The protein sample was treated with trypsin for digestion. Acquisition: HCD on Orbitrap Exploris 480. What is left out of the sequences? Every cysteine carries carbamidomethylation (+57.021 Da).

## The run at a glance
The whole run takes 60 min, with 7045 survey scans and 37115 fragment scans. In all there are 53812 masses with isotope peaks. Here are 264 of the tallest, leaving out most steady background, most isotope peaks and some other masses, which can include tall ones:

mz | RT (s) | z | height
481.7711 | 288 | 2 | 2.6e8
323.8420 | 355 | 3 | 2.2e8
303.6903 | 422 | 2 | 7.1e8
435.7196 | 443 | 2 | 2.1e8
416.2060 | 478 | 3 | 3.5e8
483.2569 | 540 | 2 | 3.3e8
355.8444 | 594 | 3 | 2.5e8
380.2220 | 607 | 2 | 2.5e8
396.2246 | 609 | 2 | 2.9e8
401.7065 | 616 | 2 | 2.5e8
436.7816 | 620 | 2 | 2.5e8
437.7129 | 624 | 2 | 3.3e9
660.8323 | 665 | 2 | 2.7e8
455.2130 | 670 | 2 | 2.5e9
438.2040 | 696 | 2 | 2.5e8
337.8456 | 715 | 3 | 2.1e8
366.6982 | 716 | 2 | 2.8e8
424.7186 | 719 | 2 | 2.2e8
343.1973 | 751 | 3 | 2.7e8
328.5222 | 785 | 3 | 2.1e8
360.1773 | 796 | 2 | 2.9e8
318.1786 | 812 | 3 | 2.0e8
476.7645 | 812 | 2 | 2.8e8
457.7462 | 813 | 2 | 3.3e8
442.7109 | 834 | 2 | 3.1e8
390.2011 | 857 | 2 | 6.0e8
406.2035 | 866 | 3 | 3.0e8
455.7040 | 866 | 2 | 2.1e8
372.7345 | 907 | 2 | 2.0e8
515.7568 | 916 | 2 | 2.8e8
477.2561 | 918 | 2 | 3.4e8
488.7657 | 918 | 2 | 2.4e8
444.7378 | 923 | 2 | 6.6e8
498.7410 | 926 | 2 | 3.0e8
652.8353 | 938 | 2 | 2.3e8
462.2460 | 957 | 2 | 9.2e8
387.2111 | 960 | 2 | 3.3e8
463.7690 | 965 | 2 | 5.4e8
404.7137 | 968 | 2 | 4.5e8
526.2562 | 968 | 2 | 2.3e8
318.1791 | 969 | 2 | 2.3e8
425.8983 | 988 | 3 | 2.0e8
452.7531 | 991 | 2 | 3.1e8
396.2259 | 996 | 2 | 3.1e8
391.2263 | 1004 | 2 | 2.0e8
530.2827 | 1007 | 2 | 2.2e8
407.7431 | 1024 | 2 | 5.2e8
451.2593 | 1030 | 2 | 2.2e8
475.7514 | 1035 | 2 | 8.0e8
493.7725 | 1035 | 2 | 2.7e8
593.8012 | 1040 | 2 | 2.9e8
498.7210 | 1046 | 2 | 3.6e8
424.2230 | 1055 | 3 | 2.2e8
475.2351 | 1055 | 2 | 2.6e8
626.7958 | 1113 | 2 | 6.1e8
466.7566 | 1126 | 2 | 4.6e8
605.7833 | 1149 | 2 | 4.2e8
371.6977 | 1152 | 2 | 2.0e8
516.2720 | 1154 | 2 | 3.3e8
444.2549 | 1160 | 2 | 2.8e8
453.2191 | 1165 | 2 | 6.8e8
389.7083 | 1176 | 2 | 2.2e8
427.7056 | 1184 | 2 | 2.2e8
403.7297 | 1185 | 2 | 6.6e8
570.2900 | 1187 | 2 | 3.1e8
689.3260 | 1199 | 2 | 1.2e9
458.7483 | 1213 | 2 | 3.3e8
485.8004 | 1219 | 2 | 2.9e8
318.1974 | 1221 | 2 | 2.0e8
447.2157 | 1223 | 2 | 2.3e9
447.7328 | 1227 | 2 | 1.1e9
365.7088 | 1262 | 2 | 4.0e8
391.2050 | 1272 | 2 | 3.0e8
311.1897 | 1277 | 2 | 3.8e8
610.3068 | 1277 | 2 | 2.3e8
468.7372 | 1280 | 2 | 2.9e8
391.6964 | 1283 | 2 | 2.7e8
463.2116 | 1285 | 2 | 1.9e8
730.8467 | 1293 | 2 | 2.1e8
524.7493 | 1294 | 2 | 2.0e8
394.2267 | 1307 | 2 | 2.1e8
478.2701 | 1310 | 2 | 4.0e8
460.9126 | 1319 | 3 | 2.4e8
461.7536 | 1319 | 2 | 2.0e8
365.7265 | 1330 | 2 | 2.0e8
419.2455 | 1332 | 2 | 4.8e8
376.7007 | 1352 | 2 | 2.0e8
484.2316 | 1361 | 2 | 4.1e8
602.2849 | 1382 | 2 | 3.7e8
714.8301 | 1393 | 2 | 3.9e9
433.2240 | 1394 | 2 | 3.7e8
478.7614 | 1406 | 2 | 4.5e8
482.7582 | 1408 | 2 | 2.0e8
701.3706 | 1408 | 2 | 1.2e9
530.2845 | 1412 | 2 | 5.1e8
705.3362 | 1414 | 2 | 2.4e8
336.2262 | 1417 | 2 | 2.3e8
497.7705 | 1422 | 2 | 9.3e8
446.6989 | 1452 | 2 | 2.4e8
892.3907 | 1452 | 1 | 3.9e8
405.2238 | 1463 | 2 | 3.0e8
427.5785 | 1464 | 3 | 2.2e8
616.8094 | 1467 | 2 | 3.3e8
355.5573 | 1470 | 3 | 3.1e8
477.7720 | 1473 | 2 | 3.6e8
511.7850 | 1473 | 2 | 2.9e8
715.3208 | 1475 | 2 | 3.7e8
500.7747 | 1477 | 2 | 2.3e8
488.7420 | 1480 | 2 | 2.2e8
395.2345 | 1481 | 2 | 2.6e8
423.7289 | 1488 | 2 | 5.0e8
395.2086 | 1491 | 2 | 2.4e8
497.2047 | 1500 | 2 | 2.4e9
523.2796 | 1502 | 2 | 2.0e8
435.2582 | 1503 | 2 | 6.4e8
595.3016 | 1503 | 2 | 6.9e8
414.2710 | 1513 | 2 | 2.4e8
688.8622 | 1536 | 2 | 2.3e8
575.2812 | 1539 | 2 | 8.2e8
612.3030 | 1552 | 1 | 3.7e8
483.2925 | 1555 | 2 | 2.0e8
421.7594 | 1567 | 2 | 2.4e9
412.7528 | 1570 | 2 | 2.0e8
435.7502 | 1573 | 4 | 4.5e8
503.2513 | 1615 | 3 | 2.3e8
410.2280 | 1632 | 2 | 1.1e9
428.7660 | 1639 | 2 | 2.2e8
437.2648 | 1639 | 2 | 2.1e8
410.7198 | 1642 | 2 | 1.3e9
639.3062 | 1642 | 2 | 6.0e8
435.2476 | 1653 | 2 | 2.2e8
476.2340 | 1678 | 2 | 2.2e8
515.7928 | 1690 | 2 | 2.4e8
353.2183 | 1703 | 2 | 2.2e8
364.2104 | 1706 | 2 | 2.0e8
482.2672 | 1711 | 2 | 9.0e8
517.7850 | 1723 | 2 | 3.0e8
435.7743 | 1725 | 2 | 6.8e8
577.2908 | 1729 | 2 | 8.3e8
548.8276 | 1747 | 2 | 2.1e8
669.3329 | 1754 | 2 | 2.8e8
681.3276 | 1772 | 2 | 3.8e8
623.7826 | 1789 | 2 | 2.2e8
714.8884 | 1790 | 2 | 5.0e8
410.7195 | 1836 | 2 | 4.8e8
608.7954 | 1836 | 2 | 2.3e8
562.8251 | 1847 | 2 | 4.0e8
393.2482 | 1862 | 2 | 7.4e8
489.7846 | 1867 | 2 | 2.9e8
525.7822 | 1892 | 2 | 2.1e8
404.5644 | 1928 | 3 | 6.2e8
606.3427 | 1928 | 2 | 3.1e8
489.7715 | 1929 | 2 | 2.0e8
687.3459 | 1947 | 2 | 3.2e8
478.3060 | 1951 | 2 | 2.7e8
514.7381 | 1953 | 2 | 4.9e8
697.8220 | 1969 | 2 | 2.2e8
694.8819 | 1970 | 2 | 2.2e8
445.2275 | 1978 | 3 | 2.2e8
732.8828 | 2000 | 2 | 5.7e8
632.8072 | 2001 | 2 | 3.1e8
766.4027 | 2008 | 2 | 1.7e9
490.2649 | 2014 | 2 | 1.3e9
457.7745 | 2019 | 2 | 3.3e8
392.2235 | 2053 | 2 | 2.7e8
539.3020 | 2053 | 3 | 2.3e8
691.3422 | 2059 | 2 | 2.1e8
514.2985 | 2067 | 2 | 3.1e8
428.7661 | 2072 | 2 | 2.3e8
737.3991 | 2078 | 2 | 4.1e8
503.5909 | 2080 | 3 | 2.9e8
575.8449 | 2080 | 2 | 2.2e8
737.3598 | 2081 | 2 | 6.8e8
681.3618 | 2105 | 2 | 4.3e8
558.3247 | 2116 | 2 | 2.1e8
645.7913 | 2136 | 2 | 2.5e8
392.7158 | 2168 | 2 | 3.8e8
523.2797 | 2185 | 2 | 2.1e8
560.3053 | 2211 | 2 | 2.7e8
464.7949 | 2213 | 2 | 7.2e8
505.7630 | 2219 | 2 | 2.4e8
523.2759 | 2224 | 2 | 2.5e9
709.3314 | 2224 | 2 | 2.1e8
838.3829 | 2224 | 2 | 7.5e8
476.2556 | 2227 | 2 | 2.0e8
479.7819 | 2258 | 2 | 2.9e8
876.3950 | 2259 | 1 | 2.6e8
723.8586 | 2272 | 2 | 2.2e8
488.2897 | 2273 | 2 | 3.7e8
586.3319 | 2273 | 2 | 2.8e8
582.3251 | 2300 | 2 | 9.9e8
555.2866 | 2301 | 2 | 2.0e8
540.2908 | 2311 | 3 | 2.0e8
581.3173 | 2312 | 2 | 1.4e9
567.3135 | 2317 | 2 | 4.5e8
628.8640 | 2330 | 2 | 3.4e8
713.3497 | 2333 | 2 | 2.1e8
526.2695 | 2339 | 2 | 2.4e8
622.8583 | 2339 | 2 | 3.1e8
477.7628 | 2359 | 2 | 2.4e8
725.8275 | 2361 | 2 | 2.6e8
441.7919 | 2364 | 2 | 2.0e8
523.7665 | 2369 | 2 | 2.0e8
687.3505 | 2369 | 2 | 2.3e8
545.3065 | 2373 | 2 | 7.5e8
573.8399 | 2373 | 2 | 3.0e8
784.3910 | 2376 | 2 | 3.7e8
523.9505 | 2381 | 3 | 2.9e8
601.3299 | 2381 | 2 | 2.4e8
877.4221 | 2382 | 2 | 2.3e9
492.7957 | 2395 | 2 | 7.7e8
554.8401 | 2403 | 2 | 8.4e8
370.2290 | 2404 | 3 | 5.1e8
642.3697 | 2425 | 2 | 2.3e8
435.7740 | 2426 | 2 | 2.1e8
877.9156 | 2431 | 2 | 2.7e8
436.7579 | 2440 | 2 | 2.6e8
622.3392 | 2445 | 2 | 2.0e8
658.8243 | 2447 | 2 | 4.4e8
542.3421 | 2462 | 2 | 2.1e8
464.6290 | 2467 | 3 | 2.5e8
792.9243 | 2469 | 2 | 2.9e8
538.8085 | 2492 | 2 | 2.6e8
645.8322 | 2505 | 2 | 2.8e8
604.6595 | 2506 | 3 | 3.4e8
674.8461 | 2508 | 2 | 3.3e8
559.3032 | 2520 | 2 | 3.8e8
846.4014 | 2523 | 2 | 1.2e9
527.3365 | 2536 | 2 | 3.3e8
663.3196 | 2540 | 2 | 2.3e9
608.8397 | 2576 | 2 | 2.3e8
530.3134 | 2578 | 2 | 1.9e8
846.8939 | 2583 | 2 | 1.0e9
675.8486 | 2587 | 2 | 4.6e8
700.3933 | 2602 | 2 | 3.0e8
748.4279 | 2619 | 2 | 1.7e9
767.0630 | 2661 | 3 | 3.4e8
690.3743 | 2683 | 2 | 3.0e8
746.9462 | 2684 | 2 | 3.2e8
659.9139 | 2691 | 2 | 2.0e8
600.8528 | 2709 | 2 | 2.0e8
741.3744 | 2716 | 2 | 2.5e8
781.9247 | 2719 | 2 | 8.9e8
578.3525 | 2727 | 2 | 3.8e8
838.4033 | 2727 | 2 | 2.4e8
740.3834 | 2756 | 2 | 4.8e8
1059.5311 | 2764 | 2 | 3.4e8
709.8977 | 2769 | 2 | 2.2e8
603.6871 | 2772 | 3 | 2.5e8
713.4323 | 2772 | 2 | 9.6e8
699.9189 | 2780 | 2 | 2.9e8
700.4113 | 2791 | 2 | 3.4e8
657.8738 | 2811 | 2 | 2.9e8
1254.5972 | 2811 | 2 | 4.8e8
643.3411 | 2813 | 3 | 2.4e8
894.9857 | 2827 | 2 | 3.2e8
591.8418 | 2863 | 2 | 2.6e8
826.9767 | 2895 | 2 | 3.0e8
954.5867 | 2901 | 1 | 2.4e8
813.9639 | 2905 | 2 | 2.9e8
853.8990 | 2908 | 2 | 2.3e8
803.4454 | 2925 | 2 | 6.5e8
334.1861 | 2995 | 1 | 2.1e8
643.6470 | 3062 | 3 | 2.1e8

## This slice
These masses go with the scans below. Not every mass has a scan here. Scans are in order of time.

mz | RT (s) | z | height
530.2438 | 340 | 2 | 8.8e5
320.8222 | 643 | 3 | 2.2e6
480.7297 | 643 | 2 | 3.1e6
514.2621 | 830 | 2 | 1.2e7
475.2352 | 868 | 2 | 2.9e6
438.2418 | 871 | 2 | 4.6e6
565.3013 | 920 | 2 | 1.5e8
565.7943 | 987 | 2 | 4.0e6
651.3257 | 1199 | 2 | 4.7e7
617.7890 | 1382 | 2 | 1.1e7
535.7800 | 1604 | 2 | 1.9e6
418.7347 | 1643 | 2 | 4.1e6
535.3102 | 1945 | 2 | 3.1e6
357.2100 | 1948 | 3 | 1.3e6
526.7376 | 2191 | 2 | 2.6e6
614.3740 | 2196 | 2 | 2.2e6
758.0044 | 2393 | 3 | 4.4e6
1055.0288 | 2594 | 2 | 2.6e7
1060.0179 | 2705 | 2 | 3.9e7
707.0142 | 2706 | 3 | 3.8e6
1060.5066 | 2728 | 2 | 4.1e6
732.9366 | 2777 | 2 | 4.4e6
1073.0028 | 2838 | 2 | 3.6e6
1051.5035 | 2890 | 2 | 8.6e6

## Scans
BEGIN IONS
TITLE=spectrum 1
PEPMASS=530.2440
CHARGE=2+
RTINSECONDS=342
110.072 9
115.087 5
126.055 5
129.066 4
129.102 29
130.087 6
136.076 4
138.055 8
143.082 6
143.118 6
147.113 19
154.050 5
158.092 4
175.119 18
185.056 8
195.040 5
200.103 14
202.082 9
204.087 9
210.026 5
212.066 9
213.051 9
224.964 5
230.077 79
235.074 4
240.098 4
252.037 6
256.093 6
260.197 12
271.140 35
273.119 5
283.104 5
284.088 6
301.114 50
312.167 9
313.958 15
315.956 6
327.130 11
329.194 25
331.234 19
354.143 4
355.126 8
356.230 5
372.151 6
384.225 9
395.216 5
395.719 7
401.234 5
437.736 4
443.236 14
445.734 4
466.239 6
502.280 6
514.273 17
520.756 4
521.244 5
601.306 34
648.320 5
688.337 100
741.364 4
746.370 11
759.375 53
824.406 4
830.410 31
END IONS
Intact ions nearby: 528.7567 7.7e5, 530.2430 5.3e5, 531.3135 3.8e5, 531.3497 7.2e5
Fragment matches: y7 688.337, b2 230.077, y8 759.375, b3 301.114, y6 601.306, y9 830.410, y3 329.194, y1 175.119, y5 514.273, y4 443.236, a2 202.082, b2-H2O 212.066, b2-NH3 213.051, y3-NH3 312.167, b4-NH3 355.126, b3-NH3 284.088, b4 372.151, int AA 143.082, int AA-CO 115.087, parent-H2O 2+ 521.244, b3-H2O 283.104, a3 273.119, b4-H2O 354.143, y8-H2O 741.364, y1-NH3 158.092
Candidate sequences:
  DNAASSANPGR - 0.99

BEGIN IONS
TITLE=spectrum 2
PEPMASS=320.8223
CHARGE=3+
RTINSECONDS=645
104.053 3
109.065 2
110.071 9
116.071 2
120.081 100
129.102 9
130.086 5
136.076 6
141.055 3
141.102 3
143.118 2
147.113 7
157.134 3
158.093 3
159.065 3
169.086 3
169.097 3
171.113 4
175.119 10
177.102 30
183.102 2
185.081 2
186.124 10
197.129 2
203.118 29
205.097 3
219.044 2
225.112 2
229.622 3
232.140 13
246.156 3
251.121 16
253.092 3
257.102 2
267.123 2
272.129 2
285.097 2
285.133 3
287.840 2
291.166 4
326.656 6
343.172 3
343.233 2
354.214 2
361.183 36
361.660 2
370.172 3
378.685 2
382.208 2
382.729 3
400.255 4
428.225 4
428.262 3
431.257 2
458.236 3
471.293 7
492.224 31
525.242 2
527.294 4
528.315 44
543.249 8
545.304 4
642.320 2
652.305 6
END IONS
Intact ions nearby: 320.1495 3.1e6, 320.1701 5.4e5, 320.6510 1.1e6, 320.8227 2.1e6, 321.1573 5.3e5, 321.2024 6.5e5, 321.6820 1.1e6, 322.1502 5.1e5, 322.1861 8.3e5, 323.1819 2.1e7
Fragment matches: imm. F 120.081, a2 177.102, y2-H2O 186.124, y1-H2O 129.102, imm. H 110.071, y5 543.249, y1 147.113, y1-NH3 130.086, y4 428.225, y3 291.166, y7-NH3 2+ 370.172, b2 205.097, y6 642.320, y7 2+ 378.685, y5 2+ 272.129, y5-H2O 525.242
Candidate sequences:
  GFNVDHSGK - 0.99

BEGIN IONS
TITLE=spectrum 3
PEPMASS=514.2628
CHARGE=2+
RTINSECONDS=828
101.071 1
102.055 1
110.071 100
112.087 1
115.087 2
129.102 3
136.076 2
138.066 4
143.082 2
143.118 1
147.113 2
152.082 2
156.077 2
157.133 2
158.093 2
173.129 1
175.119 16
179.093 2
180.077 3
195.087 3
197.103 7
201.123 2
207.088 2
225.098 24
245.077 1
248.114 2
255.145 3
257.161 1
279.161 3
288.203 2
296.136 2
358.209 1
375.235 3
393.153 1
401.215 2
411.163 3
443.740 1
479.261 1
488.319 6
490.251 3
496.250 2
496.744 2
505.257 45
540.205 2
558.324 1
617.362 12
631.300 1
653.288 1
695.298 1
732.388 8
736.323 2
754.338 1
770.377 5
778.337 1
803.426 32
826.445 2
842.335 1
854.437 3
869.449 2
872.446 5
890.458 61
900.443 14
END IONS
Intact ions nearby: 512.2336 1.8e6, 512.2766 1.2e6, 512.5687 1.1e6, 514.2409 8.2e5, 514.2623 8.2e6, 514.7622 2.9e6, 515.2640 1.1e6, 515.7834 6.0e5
Fragment matches: imm. H 110.071, y8 890.458, parent-H2O 2+ 505.257, y7 803.426, b2 225.098, y1 175.119, y5 617.362, y6 732.388, a2 197.103, y4 488.319, y8-H2O 872.446, b4 411.163, y3 375.235, int TV 201.123, b7-H2O 736.323, b5 540.205, b2-H2O 207.088, b3 296.136, y1-NH3 158.093, int TV-CO 173.129, imm. R-NH3 112.087, int DE 245.077, b7 754.338, b6 653.288, imm. E 102.055, y2-NH3 257.161, b4-H2O 393.153, y3-NH3 358.209
Candidate sequences:
  HSADEITVR - 0.99

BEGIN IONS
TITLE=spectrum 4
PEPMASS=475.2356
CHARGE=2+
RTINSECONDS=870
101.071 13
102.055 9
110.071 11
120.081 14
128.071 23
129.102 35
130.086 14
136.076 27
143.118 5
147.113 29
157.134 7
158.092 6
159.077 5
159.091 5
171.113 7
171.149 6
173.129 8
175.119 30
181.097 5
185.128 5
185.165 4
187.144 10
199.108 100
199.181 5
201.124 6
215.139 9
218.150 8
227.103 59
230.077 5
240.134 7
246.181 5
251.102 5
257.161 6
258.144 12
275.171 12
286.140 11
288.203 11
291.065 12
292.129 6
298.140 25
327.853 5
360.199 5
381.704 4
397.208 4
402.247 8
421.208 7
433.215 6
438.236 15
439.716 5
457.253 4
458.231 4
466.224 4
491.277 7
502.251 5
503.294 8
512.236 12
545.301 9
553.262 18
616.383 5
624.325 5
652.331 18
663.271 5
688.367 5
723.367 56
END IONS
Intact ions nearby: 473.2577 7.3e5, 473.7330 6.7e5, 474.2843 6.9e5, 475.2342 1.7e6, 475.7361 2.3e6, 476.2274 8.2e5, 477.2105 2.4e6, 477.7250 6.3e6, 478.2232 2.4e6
Fragment matches: a2 199.108, b2 227.103, y6 723.367, y1-H2O 129.102, y1 147.113, imm. Y 136.076, b3 298.140, y4 553.262, y5 652.331, y3 438.236, y1-NH3 130.086, imm. Q 101.071, b5 512.236, y2 275.171, y2-NH3 258.144, int AVD 286.140, imm. E 102.055, y3-NH3 421.208, int AV 171.113, y2-H2O 257.161, int YQ 292.129, int AV-CO 143.118, b4 397.208
Candidate sequences:
  (+26)-AEAVDYQK - 0.85

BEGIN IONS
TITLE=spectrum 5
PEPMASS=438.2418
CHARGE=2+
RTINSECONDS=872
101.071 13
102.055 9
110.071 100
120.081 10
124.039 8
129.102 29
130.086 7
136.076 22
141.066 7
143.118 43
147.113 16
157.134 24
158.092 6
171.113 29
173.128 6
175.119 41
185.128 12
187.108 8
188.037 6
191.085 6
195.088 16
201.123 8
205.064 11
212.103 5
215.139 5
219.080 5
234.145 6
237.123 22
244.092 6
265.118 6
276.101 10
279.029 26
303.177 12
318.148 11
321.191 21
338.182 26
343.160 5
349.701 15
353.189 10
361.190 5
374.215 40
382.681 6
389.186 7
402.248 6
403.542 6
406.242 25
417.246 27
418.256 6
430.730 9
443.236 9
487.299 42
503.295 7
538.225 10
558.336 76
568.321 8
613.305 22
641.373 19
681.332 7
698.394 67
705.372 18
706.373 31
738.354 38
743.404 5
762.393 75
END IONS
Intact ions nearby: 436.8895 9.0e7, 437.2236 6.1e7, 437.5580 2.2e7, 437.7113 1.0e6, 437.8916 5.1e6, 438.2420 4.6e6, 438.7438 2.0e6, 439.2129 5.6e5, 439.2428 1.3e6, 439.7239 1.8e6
Fragment matches: y5 558.336, y7 762.393, y7-CH4SO 698.394, a2 143.118, y4 487.299, y1 175.119, y3 374.215, b2 171.113, parent-CH4SO 2+ 406.242, y6-CH4SO 2+ 321.191, y6-CH4SO 641.373, y6 705.372, imm. Q 101.071, y2 303.177, b3 318.148, y6 2+ 353.189, int GM(ox)A 276.101, b4 389.186, y1-NH3 158.092, a4 361.190
Candidate sequences:
  IGM(ox)ALAQR - 0.99

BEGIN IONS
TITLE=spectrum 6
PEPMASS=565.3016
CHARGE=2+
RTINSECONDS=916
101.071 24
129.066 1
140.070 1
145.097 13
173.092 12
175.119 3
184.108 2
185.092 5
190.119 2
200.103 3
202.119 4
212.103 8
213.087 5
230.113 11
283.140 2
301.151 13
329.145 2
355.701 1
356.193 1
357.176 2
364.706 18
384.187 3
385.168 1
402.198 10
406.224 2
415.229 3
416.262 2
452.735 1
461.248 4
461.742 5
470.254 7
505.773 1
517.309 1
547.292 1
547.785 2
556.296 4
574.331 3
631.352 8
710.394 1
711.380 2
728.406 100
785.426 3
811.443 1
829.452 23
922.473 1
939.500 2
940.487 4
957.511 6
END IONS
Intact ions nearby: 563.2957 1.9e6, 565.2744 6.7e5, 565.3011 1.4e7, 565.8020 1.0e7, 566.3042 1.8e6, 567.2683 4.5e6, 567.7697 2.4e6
Fragment matches: y8 728.406, imm. Q 101.071, y9 829.452, y8 2+ 364.706, a2 145.097, b3 301.151, b2 173.092, int QT 230.113, b4 402.198, y7 631.352, int PGG 212.103, y10-H2O 2+ 470.254, y10 957.511, parent-H2O 2+ 556.296, int QT-CO 202.119, y10-NH3 940.487, b4-H2O 384.187, y9 2+ 415.229, y1 175.119, int AQ 200.103, y6 574.331, y4 416.262, y8-NH3 711.380, y10-H2O 939.500, b3-H2O 283.140, y9-H2O 2+ 406.224, y8-H2O 2+ 355.701, y8-NH3 2+ 356.193, y9-H2O 811.443, y5 517.309, b4-NH3 385.168, int GA 129.066, y8-H2O 710.394, y11-H2O 2+ 505.773
Candidate sequences:
  TAQTPGGTGALR - 0.99

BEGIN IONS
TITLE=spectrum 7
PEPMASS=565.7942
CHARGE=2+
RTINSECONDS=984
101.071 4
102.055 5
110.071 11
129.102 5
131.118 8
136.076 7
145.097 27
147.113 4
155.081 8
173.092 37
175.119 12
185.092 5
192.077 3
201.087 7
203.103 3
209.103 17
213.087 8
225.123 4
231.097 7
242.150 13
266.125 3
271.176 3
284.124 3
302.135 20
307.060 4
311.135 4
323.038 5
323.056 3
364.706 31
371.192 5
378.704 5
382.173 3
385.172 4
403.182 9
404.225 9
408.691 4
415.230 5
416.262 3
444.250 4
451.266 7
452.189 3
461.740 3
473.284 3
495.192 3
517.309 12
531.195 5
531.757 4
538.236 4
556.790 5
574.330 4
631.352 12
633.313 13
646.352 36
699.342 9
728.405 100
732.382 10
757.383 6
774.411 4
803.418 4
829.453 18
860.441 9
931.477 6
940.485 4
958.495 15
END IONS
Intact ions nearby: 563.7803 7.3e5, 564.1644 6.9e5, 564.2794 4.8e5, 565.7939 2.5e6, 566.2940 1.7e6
Relative to scan 6, the neutral mass is about 0.99 Da heavier. Shared peaks include scan 6's y4, y5, y6, y7, y8, y8 2+, y9 and y9 2+. Moved by the same mass: scan 6's b3 to 302.135, b4 to 403.182, y10 to 958.495.
Fragment matches: y8 728.405, b2 173.092, y8 2+ 364.706, a2 145.097, b3 302.135, y9 829.453, y10 958.495, int GAL 242.150, y7 631.352, y1 175.119, y5 517.309, b4 403.182, b2-H2O 155.081, int Q(deam)T-H2O 213.087, int AQ(deam) 201.087, int Q(deam)T 231.097, y9 2+ 415.230, parent-H2O 2+ 556.790, b4-H2O 385.172, y6 574.330, y10-H2O 940.485, b3-H2O 284.124, y2-NH3 271.176, y4 416.262, int Q(deam)T-CO 203.103
Candidate sequences:
  TAQ(deam)TPGGTGALR - 0.99

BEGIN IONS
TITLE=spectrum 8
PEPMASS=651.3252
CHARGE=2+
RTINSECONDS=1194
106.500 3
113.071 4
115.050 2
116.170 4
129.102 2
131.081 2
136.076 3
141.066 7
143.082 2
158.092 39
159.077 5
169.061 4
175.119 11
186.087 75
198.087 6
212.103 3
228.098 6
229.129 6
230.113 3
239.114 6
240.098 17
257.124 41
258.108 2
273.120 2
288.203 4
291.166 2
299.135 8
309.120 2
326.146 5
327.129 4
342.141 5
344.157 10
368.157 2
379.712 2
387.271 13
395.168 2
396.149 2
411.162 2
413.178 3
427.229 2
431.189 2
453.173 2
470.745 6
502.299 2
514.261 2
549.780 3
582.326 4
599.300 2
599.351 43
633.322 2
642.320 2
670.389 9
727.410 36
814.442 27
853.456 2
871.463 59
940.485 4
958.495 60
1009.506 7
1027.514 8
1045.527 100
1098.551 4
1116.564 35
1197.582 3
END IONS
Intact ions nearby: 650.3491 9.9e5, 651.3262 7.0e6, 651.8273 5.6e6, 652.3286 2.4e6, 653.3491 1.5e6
Fragment matches: y11 1045.527, b2 186.087, y10 958.495, y9 871.463, y5 599.351, b3 257.124, a2 158.092, y7 727.410, y12 1116.564, y8 814.442, b3-NH3 240.098, y3 387.271, y1 175.119, b4 344.157, y6 670.389, y11-H2O 1027.514, int AS-H2O 141.066, b3-H2O 239.114, a3 229.129, y10-H2O 2+ 470.745, b4-H2O 326.146, int AS 159.077, b2-NH3 169.061, y2 288.203, y10-H2O 940.485, b4-NH3 327.129, y5-NH3 582.326, y12-H2O 1098.551, b5-H2O 413.178, y12-H2O 2+ 549.780, int AAS-H2O 212.103, int AAS 230.113, parent-H2O 2+ 642.320, y9-H2O 853.456, y11-H2O 2+ 514.261, int AS-CO 131.081, int GSGA 273.120, int AA 143.082, y9-H2O 2+ 427.229, b5 431.189, y4 502.299
Candidate sequences:
  NAASSGSGAPDVIR - 0.99

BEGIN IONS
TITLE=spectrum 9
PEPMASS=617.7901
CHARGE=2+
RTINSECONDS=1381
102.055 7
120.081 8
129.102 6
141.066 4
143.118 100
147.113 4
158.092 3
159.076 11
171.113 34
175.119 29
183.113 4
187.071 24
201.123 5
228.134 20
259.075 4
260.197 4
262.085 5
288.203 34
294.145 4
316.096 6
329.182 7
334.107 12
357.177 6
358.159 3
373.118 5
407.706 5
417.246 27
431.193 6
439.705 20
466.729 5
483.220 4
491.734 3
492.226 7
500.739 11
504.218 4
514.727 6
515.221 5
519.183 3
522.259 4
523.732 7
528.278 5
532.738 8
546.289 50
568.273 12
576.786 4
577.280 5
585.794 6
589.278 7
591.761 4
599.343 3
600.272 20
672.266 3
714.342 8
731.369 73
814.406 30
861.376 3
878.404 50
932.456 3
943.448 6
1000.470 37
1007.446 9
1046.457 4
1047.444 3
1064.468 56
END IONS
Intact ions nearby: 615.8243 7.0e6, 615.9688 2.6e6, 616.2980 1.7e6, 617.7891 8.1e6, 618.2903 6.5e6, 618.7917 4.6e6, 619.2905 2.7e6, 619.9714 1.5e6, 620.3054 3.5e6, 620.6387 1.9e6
Fragment matches: a2 143.118, y6 731.369, y9 1064.468, y4 546.289, y7 878.404, y9-CH4SO 1000.470, y2 288.203, b2 171.113, y7-CH4SO 814.406, y1 175.119, y3 417.246, int GE 187.071, y7 2+ 439.705, b3 228.134, int GEM(ox) 334.107, int GE-CO 159.076, y9-CH4SO 2+ 500.739, y8 1007.446, y9 2+ 532.738, y6-NH3 714.342, a4 329.182, y9-H2O 2+ 523.732, imm. E 102.055, y10 2+ 589.278, y8-CH4SO 943.448, parent-CH4SO 2+ 585.794, int GEM(ox)-H2O 316.096, y7-NH3 2+ 431.193, b4 357.177, int M(ox)N 262.085, y7-CH4SO 2+ 407.706, y4-H2O 528.278, y9-H2O 1046.457, b7-NH3 672.266, y9-NH3 1047.444, y7-NH3 861.376, y1-NH3 158.092
Candidate sequences:
  GLGEM(ox)NAEELR - 0.99

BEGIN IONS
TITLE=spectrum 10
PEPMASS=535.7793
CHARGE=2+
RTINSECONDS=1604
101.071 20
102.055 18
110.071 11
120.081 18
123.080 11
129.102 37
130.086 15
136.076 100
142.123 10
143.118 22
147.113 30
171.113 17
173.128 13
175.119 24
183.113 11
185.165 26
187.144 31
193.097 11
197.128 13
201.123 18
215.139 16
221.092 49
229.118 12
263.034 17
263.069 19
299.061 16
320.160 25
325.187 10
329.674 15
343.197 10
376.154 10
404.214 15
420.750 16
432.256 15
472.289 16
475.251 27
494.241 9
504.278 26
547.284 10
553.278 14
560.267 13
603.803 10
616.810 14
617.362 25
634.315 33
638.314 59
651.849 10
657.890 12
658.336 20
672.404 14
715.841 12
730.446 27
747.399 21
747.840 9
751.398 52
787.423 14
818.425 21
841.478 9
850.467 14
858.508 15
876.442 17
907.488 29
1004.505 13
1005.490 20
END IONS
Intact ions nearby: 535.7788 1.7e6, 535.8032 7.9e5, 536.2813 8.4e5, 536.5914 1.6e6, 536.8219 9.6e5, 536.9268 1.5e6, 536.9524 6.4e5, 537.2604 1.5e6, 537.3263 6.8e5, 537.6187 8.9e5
Fragment matches: imm. Y 136.076, y6 638.314, y7 751.398, b2 221.092, y1-H2O 129.102, y1 147.113, y9 907.488, y5 475.251, b3 320.160, y4 404.214, y1-NH3 130.086, y8 850.467, a2 193.097
Candidate sequences:
  YGVIYAGAQ(deam)K - 0.95

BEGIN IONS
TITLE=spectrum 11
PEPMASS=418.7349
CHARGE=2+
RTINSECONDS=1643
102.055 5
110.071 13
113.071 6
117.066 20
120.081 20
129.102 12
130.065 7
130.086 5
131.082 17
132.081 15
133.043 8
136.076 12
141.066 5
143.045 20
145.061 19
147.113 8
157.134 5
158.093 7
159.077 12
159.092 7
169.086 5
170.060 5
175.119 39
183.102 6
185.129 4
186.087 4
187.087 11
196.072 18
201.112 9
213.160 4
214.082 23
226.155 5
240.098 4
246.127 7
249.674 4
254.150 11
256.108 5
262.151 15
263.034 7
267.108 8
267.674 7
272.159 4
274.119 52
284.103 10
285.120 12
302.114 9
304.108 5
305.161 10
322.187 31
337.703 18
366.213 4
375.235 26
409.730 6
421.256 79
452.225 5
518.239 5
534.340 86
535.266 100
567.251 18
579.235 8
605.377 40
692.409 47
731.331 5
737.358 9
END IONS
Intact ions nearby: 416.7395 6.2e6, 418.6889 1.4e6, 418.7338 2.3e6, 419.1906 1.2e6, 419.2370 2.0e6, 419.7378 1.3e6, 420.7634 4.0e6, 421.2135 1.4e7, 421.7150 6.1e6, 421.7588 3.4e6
Fragment matches: y4 534.340, y3 421.256, y6 692.409, y5 605.377, y1 175.119, y2 322.187, b3-H2O 214.082, imm. F 120.081, a2 117.066, b2 145.061, y6-H2O 2+ 337.703, int SA-CO 131.082, int SA 159.077, b4-H2O 285.120, int SAL-H2O 254.150, y2-NH3 305.161, y1-NH3 158.093, y4 2+ 267.674, parent-H2O 2+ 409.730, int SA-H2O 141.066, int AL-CO 157.134, int SAL 272.159, int AL 185.129, int LV 213.160
Candidate sequences:
  GSSALVFR - 0.99

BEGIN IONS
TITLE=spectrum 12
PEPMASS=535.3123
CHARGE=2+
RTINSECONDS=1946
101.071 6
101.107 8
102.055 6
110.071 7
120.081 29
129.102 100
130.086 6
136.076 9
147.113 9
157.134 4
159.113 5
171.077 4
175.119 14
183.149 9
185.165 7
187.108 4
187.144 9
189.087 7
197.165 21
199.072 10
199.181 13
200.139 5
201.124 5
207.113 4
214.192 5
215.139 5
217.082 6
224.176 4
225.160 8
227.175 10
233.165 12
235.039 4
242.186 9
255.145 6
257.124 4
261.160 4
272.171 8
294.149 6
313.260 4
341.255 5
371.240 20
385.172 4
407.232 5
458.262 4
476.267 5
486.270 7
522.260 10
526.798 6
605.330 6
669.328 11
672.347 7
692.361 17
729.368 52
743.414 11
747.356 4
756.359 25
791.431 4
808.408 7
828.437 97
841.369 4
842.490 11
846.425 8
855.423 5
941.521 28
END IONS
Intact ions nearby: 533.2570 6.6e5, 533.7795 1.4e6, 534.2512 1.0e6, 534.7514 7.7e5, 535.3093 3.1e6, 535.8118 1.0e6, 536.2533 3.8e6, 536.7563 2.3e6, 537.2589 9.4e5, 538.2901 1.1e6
Fragment matches: y7 828.437, y6 729.368, y8 941.521, y3 371.240, y1 175.119, b2 242.186, a1 101.107, y2 272.171, b2-NH3 225.160, y5 672.347, y4 486.270, y2-NH3 255.145, parent-NH3 2+ 526.798, a2 214.192, b3 341.255, b2-H2O 224.176, a3 313.260
Candidate sequences:
  KIVGWDVPR - 0.99

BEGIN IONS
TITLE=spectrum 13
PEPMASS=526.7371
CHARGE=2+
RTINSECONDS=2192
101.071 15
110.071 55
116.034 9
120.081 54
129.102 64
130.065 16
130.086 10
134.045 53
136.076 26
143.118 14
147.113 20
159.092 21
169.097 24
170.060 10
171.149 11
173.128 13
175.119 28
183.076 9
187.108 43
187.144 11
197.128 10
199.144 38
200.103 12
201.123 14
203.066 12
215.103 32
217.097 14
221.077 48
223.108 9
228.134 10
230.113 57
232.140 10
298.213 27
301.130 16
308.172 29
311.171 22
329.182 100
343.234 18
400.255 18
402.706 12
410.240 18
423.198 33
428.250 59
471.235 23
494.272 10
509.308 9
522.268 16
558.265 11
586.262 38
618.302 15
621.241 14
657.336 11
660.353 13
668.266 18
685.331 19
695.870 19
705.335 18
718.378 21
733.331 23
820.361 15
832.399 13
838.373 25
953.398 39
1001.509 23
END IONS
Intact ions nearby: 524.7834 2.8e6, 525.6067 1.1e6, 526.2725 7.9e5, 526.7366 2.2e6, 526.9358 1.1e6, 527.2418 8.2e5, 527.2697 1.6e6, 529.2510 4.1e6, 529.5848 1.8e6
Fragment matches: imm. H 110.071, imm. F 120.081, y1 134.045, y2 221.077, a2 187.108, y8 953.398, int DGLH 423.198, b2 215.103, int GLH 308.172, imm. Y 136.076, y7 838.373, int GLHY 471.235, b6 685.331, y5 668.266, b5 522.268, y7-H2O 820.361, b7 832.399, y2-H2O 203.066, a6 657.336, a5 494.272, y1-H2O 116.034
Candidate sequences:
  VDGLHYFSD - 0.99

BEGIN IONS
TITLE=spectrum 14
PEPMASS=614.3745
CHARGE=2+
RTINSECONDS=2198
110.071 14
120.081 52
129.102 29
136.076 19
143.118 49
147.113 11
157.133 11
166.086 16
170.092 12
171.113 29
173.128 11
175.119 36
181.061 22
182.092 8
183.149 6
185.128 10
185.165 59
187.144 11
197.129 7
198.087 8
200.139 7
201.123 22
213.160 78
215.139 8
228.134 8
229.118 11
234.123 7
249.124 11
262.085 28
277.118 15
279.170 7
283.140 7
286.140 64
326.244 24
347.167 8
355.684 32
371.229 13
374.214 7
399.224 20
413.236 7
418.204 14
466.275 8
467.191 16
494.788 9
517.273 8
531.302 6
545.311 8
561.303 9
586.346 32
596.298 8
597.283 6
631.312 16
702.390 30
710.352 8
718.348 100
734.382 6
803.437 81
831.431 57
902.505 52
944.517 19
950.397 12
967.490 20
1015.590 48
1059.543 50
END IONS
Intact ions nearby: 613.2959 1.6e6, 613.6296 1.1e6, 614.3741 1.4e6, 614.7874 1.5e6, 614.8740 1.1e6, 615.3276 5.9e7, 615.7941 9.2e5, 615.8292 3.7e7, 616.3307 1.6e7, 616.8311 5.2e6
Fragment matches: y9 803.437, b2 213.160, a2 185.165, y10 902.505, y11 1015.590, y1 175.119, y8 702.390, b3 326.244, y4 374.214
Candidate sequences:
  IVIVTSGAIAAGR - 0.99
Probably mixed in: AVDLISNVAGDR, charge 2, m/z 615.33; its peaks: b2 171.113, b3 286.140, y3 347.167, b4 399.224, y4 418.204, y5 517.273, y6 631.312, y7 718.348, y8 831.431, y9 944.517, y10 1059.543

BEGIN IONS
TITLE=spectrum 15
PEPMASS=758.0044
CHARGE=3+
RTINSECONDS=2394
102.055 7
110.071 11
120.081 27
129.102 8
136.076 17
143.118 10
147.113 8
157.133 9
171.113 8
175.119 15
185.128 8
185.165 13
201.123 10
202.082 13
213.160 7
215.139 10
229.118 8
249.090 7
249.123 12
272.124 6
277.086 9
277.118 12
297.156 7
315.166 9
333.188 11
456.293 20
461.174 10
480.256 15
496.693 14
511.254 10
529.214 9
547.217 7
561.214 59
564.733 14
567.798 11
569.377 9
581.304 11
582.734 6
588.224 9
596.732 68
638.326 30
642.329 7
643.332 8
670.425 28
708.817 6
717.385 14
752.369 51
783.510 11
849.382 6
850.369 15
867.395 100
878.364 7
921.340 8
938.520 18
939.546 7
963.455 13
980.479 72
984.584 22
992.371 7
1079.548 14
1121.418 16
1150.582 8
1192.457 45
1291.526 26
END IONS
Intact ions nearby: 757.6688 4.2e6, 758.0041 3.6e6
Fragment matches: y8 867.395, y9 980.479, b10 2+ 596.732, b9 2+ 561.214, y7 752.369, b10 1192.457, y6 638.326, imm. F 120.081, b11 1291.526, imm. Y 136.076, b9 1121.418, y1 175.119, y4 480.256, y8-NH3 850.369, y10 1079.548, b8 2+ 496.693, y9-NH3 963.455, int VI-CO 185.165, int TF 249.123, y5 581.304, imm. H 110.071, y3 333.188, int ID-CO 201.123, int AV-CO 143.118, b7 2+ 461.174, b2 277.086, b10-NH3 2+ 588.224, int ID 229.118, b7 921.340, y11 1150.582, int AV 171.113, int VI 213.160, b8 992.371, imm. E 102.055, a2 249.090, y8-H2O 849.382, int AEA 272.124
Candidate sequences:
  M(ox)ENETHYAEAVIDNGTFGTR as its M+1 isotope - 0.99

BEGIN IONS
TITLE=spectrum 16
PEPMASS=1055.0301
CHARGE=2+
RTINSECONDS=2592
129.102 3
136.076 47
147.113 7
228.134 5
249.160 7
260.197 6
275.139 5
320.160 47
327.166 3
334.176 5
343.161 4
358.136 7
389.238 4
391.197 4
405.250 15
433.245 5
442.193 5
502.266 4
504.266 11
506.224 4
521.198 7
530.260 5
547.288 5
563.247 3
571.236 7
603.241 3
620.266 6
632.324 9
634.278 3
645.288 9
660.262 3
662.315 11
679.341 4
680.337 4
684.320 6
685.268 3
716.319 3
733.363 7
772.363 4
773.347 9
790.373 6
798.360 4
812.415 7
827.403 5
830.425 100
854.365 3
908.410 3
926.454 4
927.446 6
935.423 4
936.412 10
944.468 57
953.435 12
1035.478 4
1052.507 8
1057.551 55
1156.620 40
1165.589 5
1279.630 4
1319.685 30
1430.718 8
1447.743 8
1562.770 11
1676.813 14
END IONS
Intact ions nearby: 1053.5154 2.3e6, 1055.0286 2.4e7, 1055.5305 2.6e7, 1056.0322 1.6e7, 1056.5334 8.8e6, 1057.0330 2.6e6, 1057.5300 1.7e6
Fragment matches: y7 830.425, y8 944.468, y9 1057.551, b3 320.160, imm. Y 136.076, y10 1156.620, y11 1319.685, a4 405.250, y14 1676.813, b8 953.435, b6 662.315, y13 1562.770, y4 504.266, b8-NH3 936.412, b6-NH3 645.288, y5 632.324, b7-NH3 773.347, b9 1052.507, y12 1447.743, y12-NH3 1430.718, int NDQ 358.136, int NDQY 521.198, int PTQDE 571.236, y7-H2O 812.415, y1 147.113, int PTQDEL 684.320, b7 790.373, y8-NH3 927.446, y2 260.197, b4 433.245, b5-NH3 530.260, int GYI 334.176, b5 547.288, b10 1165.589, int IN 228.134, int PTQD 442.193, b8-H2O 935.423, b9-NH3 1035.478, int IND 343.161, y8-H2O 926.454, int YIND 506.224, y3 389.238, int YIN 391.197, b11 1279.630, b7-H2O 772.363, a2 129.102, int PTQ 327.166
Candidate sequences:
  VGYINDQYVLNPTQDELK - 0.99

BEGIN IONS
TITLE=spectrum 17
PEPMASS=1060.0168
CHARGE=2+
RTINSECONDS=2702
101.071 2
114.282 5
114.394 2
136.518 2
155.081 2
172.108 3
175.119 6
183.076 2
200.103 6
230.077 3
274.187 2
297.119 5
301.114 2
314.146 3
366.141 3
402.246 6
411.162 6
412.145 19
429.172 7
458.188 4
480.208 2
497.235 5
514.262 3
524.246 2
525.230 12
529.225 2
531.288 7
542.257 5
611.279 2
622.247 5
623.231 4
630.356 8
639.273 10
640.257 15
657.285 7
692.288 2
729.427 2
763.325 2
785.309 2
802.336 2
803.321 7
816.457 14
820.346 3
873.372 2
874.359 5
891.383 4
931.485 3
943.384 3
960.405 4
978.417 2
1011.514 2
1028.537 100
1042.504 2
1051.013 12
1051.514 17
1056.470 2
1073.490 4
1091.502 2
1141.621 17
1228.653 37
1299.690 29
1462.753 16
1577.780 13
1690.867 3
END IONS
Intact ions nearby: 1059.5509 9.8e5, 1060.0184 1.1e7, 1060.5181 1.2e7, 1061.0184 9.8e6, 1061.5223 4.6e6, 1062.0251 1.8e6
Fragment matches: y9 1028.537, y11 1228.653, y12 1299.690, b4-NH3 412.145, y10 1141.621, parent-NH3 2+ 1051.514, y13 1462.753, b6-NH3 640.257, y7 816.457, y14 1577.780, b5-NH3 525.230, parent-H2O 2+ 1051.013, b6-H2O 639.273, y5 630.356, b7-NH3 803.321, b4 429.172, b6 657.285, y4 531.288, b2 200.103, y1 175.119, b4-H2O 411.162, y3 402.246, b3-NH3 297.119, b8-NH3 874.359, b5 542.257, int NDLD 458.188, b8 891.383, b10-H2O 1073.490, b9-H2O 960.405, y4-NH3 514.262, b7 820.346, b3 314.146, y15 1690.867, y8 931.485, a2 172.108, int ND 230.077, int AND 301.114, y2 274.187, b7-H2O 802.336, b9 978.417, b5-H2O 524.246, a1 101.071, y9-NH3 1011.514, y6 729.427, b8-H2O 873.372, b10 1091.502, b2-NH3 183.076
Candidate sequences:
  QANDLDYASLPDSVVEQVR - 0.99

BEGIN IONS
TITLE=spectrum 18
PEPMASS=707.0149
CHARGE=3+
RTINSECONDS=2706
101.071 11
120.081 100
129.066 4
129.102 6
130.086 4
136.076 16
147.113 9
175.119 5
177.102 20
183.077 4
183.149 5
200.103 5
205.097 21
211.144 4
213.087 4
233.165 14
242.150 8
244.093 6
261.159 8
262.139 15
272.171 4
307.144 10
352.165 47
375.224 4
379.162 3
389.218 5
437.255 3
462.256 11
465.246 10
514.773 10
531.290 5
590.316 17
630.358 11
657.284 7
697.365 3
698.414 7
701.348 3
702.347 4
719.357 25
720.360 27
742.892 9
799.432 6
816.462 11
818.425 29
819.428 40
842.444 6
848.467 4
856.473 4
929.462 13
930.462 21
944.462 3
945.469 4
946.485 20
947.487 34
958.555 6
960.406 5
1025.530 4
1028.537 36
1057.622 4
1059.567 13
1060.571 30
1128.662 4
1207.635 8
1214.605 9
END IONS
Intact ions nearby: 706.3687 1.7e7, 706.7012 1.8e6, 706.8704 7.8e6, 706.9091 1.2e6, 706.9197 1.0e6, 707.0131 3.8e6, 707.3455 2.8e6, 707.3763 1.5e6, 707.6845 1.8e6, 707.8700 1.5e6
The same neutral mass as scan 17, at another charge and at about the same time. Shared peaks include scan 17's b2, b6, y1, y4, y5, y7 and y9.
Fragment matches: y9 1028.537, imm. Y 136.076, a1 101.071, y5 630.358, y7 816.462, y9 2+ 514.773, b6 657.284, y7-NH3 799.432, b9-H2O 960.406, b2 200.103, y1 175.119, y4 531.290, b2-NH3 183.077
Candidate sequences:
  QANDLDYASLPDSVVEQVR - 0.90
Probably mixed in: GFFLQVEGASIDK, charge 2, m/z 705.87; its peaks: y1 147.113, b2 205.097, y2 262.139, b3 352.165, y3 375.224, y4 462.256, y6 590.316, y7 719.357, y8 818.425, y9 946.485, y10 1059.567

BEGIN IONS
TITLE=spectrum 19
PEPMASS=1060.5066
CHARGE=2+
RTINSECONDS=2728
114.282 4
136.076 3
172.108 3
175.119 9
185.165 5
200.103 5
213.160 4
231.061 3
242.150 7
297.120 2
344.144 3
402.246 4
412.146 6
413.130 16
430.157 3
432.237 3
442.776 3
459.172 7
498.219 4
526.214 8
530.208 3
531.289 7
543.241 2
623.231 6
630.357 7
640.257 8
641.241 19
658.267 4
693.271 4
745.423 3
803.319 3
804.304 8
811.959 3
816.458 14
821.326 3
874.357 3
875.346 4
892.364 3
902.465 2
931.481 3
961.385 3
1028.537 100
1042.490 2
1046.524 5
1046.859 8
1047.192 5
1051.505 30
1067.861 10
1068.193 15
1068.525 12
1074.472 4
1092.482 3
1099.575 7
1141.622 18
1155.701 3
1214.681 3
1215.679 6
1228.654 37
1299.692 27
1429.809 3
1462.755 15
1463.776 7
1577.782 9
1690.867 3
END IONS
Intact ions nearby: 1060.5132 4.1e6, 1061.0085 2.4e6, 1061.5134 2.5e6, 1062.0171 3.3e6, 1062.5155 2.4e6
Compared with scan 18, this peptide measures about 0.98 Da heavier. Shared peaks include that scan's b2, y1, y4, y5, y7 and y9. Moved by the same mass: that scan's b6 to 658.267.
Fragment matches: y9 1028.537, y11 1228.654, parent-H2O 2+ 1051.505, y12 1299.692, b6-NH3 641.241, y10 1141.622, b4-NH3 413.130, y13 1462.755, y7 816.458, y1 175.119, y14 1577.782, b5-NH3 526.214, b6-H2O 640.257, b7-NH3 804.304, y5 630.357, y4 531.289, int N(deam)DLD 459.172, b4-H2O 412.146, b2 200.103, b6 658.267, y3 402.246, b10-H2O 1074.472, b8-NH3 875.346, b4 430.157, a2 172.108, b8 892.364, y8 931.481, y15 1690.867, b9-H2O 961.385, b10 1092.482, imm. Y 136.076, int N(deam)DL 344.144, b7-H2O 803.319, b7 821.326, b8-H2O 874.357, int N(deam)D 231.061, b5 543.241, b3-H2O 297.120
Candidate sequences:
  QAN(deam)DLDYASLPDSVVEQVR - 0.95

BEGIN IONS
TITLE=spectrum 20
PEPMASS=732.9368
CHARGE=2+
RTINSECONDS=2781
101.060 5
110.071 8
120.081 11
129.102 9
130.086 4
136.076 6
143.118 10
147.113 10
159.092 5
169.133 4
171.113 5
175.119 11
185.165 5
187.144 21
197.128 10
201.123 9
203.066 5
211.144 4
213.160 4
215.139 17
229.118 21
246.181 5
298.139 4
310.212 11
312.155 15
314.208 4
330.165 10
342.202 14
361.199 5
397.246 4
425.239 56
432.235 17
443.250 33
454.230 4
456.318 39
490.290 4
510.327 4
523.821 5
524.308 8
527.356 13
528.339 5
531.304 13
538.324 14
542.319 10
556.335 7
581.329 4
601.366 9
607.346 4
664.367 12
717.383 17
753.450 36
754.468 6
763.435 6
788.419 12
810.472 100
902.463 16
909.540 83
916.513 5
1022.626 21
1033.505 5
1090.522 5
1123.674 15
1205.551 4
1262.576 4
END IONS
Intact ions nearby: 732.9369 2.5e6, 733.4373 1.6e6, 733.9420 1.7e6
Fragment matches: y8 810.472, y9 909.540, b4-H2O 425.239, y4 456.318, y7 753.450, b4 443.250, y10 1022.626, b2 229.118, int LT-CO 187.144, int LT 215.139, y11 1123.674, int DLT-H2O 312.155, b5-H2O 538.324, b3 342.202, y5 527.356, int PLV 310.212, int DLT 330.165, int LT-H2O 197.128, y1 147.113, a2 201.123, y1-H2O 129.102, b5 556.335, int IV-CO 185.165, a5 528.339, y2 246.181, a3 314.208, int IV 213.160, int PL 211.144, int PEA 298.139, y5-NH3 510.327, int PEAPLV 607.346, y1-NH3 130.086
Candidate sequences:
  IDLTIVGPEAPLVK - 0.99

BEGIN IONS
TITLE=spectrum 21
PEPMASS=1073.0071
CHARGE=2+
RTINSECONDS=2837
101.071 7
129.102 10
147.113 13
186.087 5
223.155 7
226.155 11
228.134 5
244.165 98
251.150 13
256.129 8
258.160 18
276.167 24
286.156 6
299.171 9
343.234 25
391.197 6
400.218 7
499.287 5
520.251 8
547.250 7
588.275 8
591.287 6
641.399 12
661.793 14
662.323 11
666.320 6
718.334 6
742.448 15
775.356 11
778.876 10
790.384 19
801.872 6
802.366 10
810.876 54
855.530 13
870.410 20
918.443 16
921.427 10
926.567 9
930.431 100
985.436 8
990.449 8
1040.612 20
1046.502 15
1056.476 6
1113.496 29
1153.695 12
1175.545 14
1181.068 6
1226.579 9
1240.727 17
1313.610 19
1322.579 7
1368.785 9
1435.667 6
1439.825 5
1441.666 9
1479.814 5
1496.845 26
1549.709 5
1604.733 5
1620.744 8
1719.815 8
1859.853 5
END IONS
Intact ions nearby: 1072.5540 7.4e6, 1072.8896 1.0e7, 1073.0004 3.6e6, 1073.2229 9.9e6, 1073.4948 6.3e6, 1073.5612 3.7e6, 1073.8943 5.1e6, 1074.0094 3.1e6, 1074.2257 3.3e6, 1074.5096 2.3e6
Fragment matches: y18 2+ 930.431, y11 1113.496, y2 276.167, y8 870.410, y13 1313.610, a2 258.160, y18-H2O 2+ 921.427, y12 1226.579, y14 1441.666, int PGT 256.129, y9 985.436, int PGTYQ 547.250, imm. Q 101.071, b2 286.156, y10 1056.476, y5-H2O 591.287, y3 391.197, y6 666.320, y18 1859.853, y15 1604.733
Candidate sequences:
  WVPGTYQSLGADGFGFADTR - 0.99

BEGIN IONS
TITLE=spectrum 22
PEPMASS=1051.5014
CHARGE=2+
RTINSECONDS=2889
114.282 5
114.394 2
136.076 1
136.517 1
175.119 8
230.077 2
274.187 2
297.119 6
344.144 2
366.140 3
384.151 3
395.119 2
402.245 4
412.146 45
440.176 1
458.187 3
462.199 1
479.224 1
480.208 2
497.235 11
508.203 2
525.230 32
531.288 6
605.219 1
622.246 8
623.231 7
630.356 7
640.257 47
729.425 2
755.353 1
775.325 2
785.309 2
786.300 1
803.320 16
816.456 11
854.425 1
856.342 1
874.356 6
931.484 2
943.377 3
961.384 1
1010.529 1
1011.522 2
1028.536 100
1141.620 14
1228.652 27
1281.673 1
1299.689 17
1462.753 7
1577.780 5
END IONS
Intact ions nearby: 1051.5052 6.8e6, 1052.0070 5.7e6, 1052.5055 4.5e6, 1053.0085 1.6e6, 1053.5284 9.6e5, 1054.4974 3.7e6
Relative to scan 17, this peptide measures about 17.03 Da lighter. Shared peaks include that scan's y7, y8, y9, y10, y11, y12, y13 and y14. Shifted by that mass: scan 17's b3 to 297.119, b4 to 412.146, b5 to 525.230, b6 to 640.257, b7 to 803.320.
Fragment matches: y9 1028.536, b6 640.257, b4 412.146, b5 525.230, y11 1228.652, y12 1299.689, b7 803.320, y10 1141.620, a5 497.235, y7 816.456, b6-H2O 622.246, y1 175.119, b6-NH3 623.231, y5 630.356, y13 1462.753, b8 874.356, b3 297.119, y4 531.288, y14 1577.780, y3 402.245, int NDLD 458.187, b9-H2O 943.377, a4 384.151, b7-H2O 785.309, y2 274.187, y6 729.425, b5-NH3 508.203, int DLD 344.144, a7 775.325, b4-NH3 395.119, int ND 230.077, y8 931.484, imm. Y 136.076, y9-H2O 1010.529, b7-NH3 786.300, b8-H2O 856.342, b9 961.384, y12-H2O 1281.673
Candidate sequences:
  (pyro)-QANDLDYASLPDSVVEQVR - 0.99

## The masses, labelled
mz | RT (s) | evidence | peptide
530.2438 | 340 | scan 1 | DNAASSANPGR
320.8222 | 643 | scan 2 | GFNVDHSGK
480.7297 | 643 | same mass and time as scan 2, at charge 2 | GFNVDHSGK
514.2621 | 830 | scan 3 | HSADEITVR
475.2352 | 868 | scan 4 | (+26)-AEAVDYQK
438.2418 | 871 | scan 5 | IGM(ox)ALAQR
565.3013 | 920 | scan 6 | TAQTPGGTGALR
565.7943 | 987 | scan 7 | TAQ(deam)TPGGTGALR
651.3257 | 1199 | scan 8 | NAASSGSGAPDVIR
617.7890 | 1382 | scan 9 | GLGEM(ox)NAEELR
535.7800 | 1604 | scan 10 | YGVIYAGAQ(deam)K
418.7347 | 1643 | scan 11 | GSSALVFR
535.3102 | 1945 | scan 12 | KIVGWDVPR
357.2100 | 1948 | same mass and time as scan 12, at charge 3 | KIVGWDVPR
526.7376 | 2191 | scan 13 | VDGLHYFSD
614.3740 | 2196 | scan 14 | IVIVTSGAIAAGR
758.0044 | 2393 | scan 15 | M(ox)ENETHYAEAVIDNGTFGTR as its M+1 isotope
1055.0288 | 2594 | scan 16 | VGYINDQYVLNPTQDELK
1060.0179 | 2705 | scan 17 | QANDLDYASLPDSVVEQVR
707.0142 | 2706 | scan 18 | QANDLDYASLPDSVVEQVR
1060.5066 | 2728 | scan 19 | QAN(deam)DLDYASLPDSVVEQVR
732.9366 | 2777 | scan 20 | IDLTIVGPEAPLVK
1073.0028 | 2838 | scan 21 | WVPGTYQSLGADGFGFADTR
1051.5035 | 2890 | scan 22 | (pyro)-QANDLDYASLPDSVVEQVR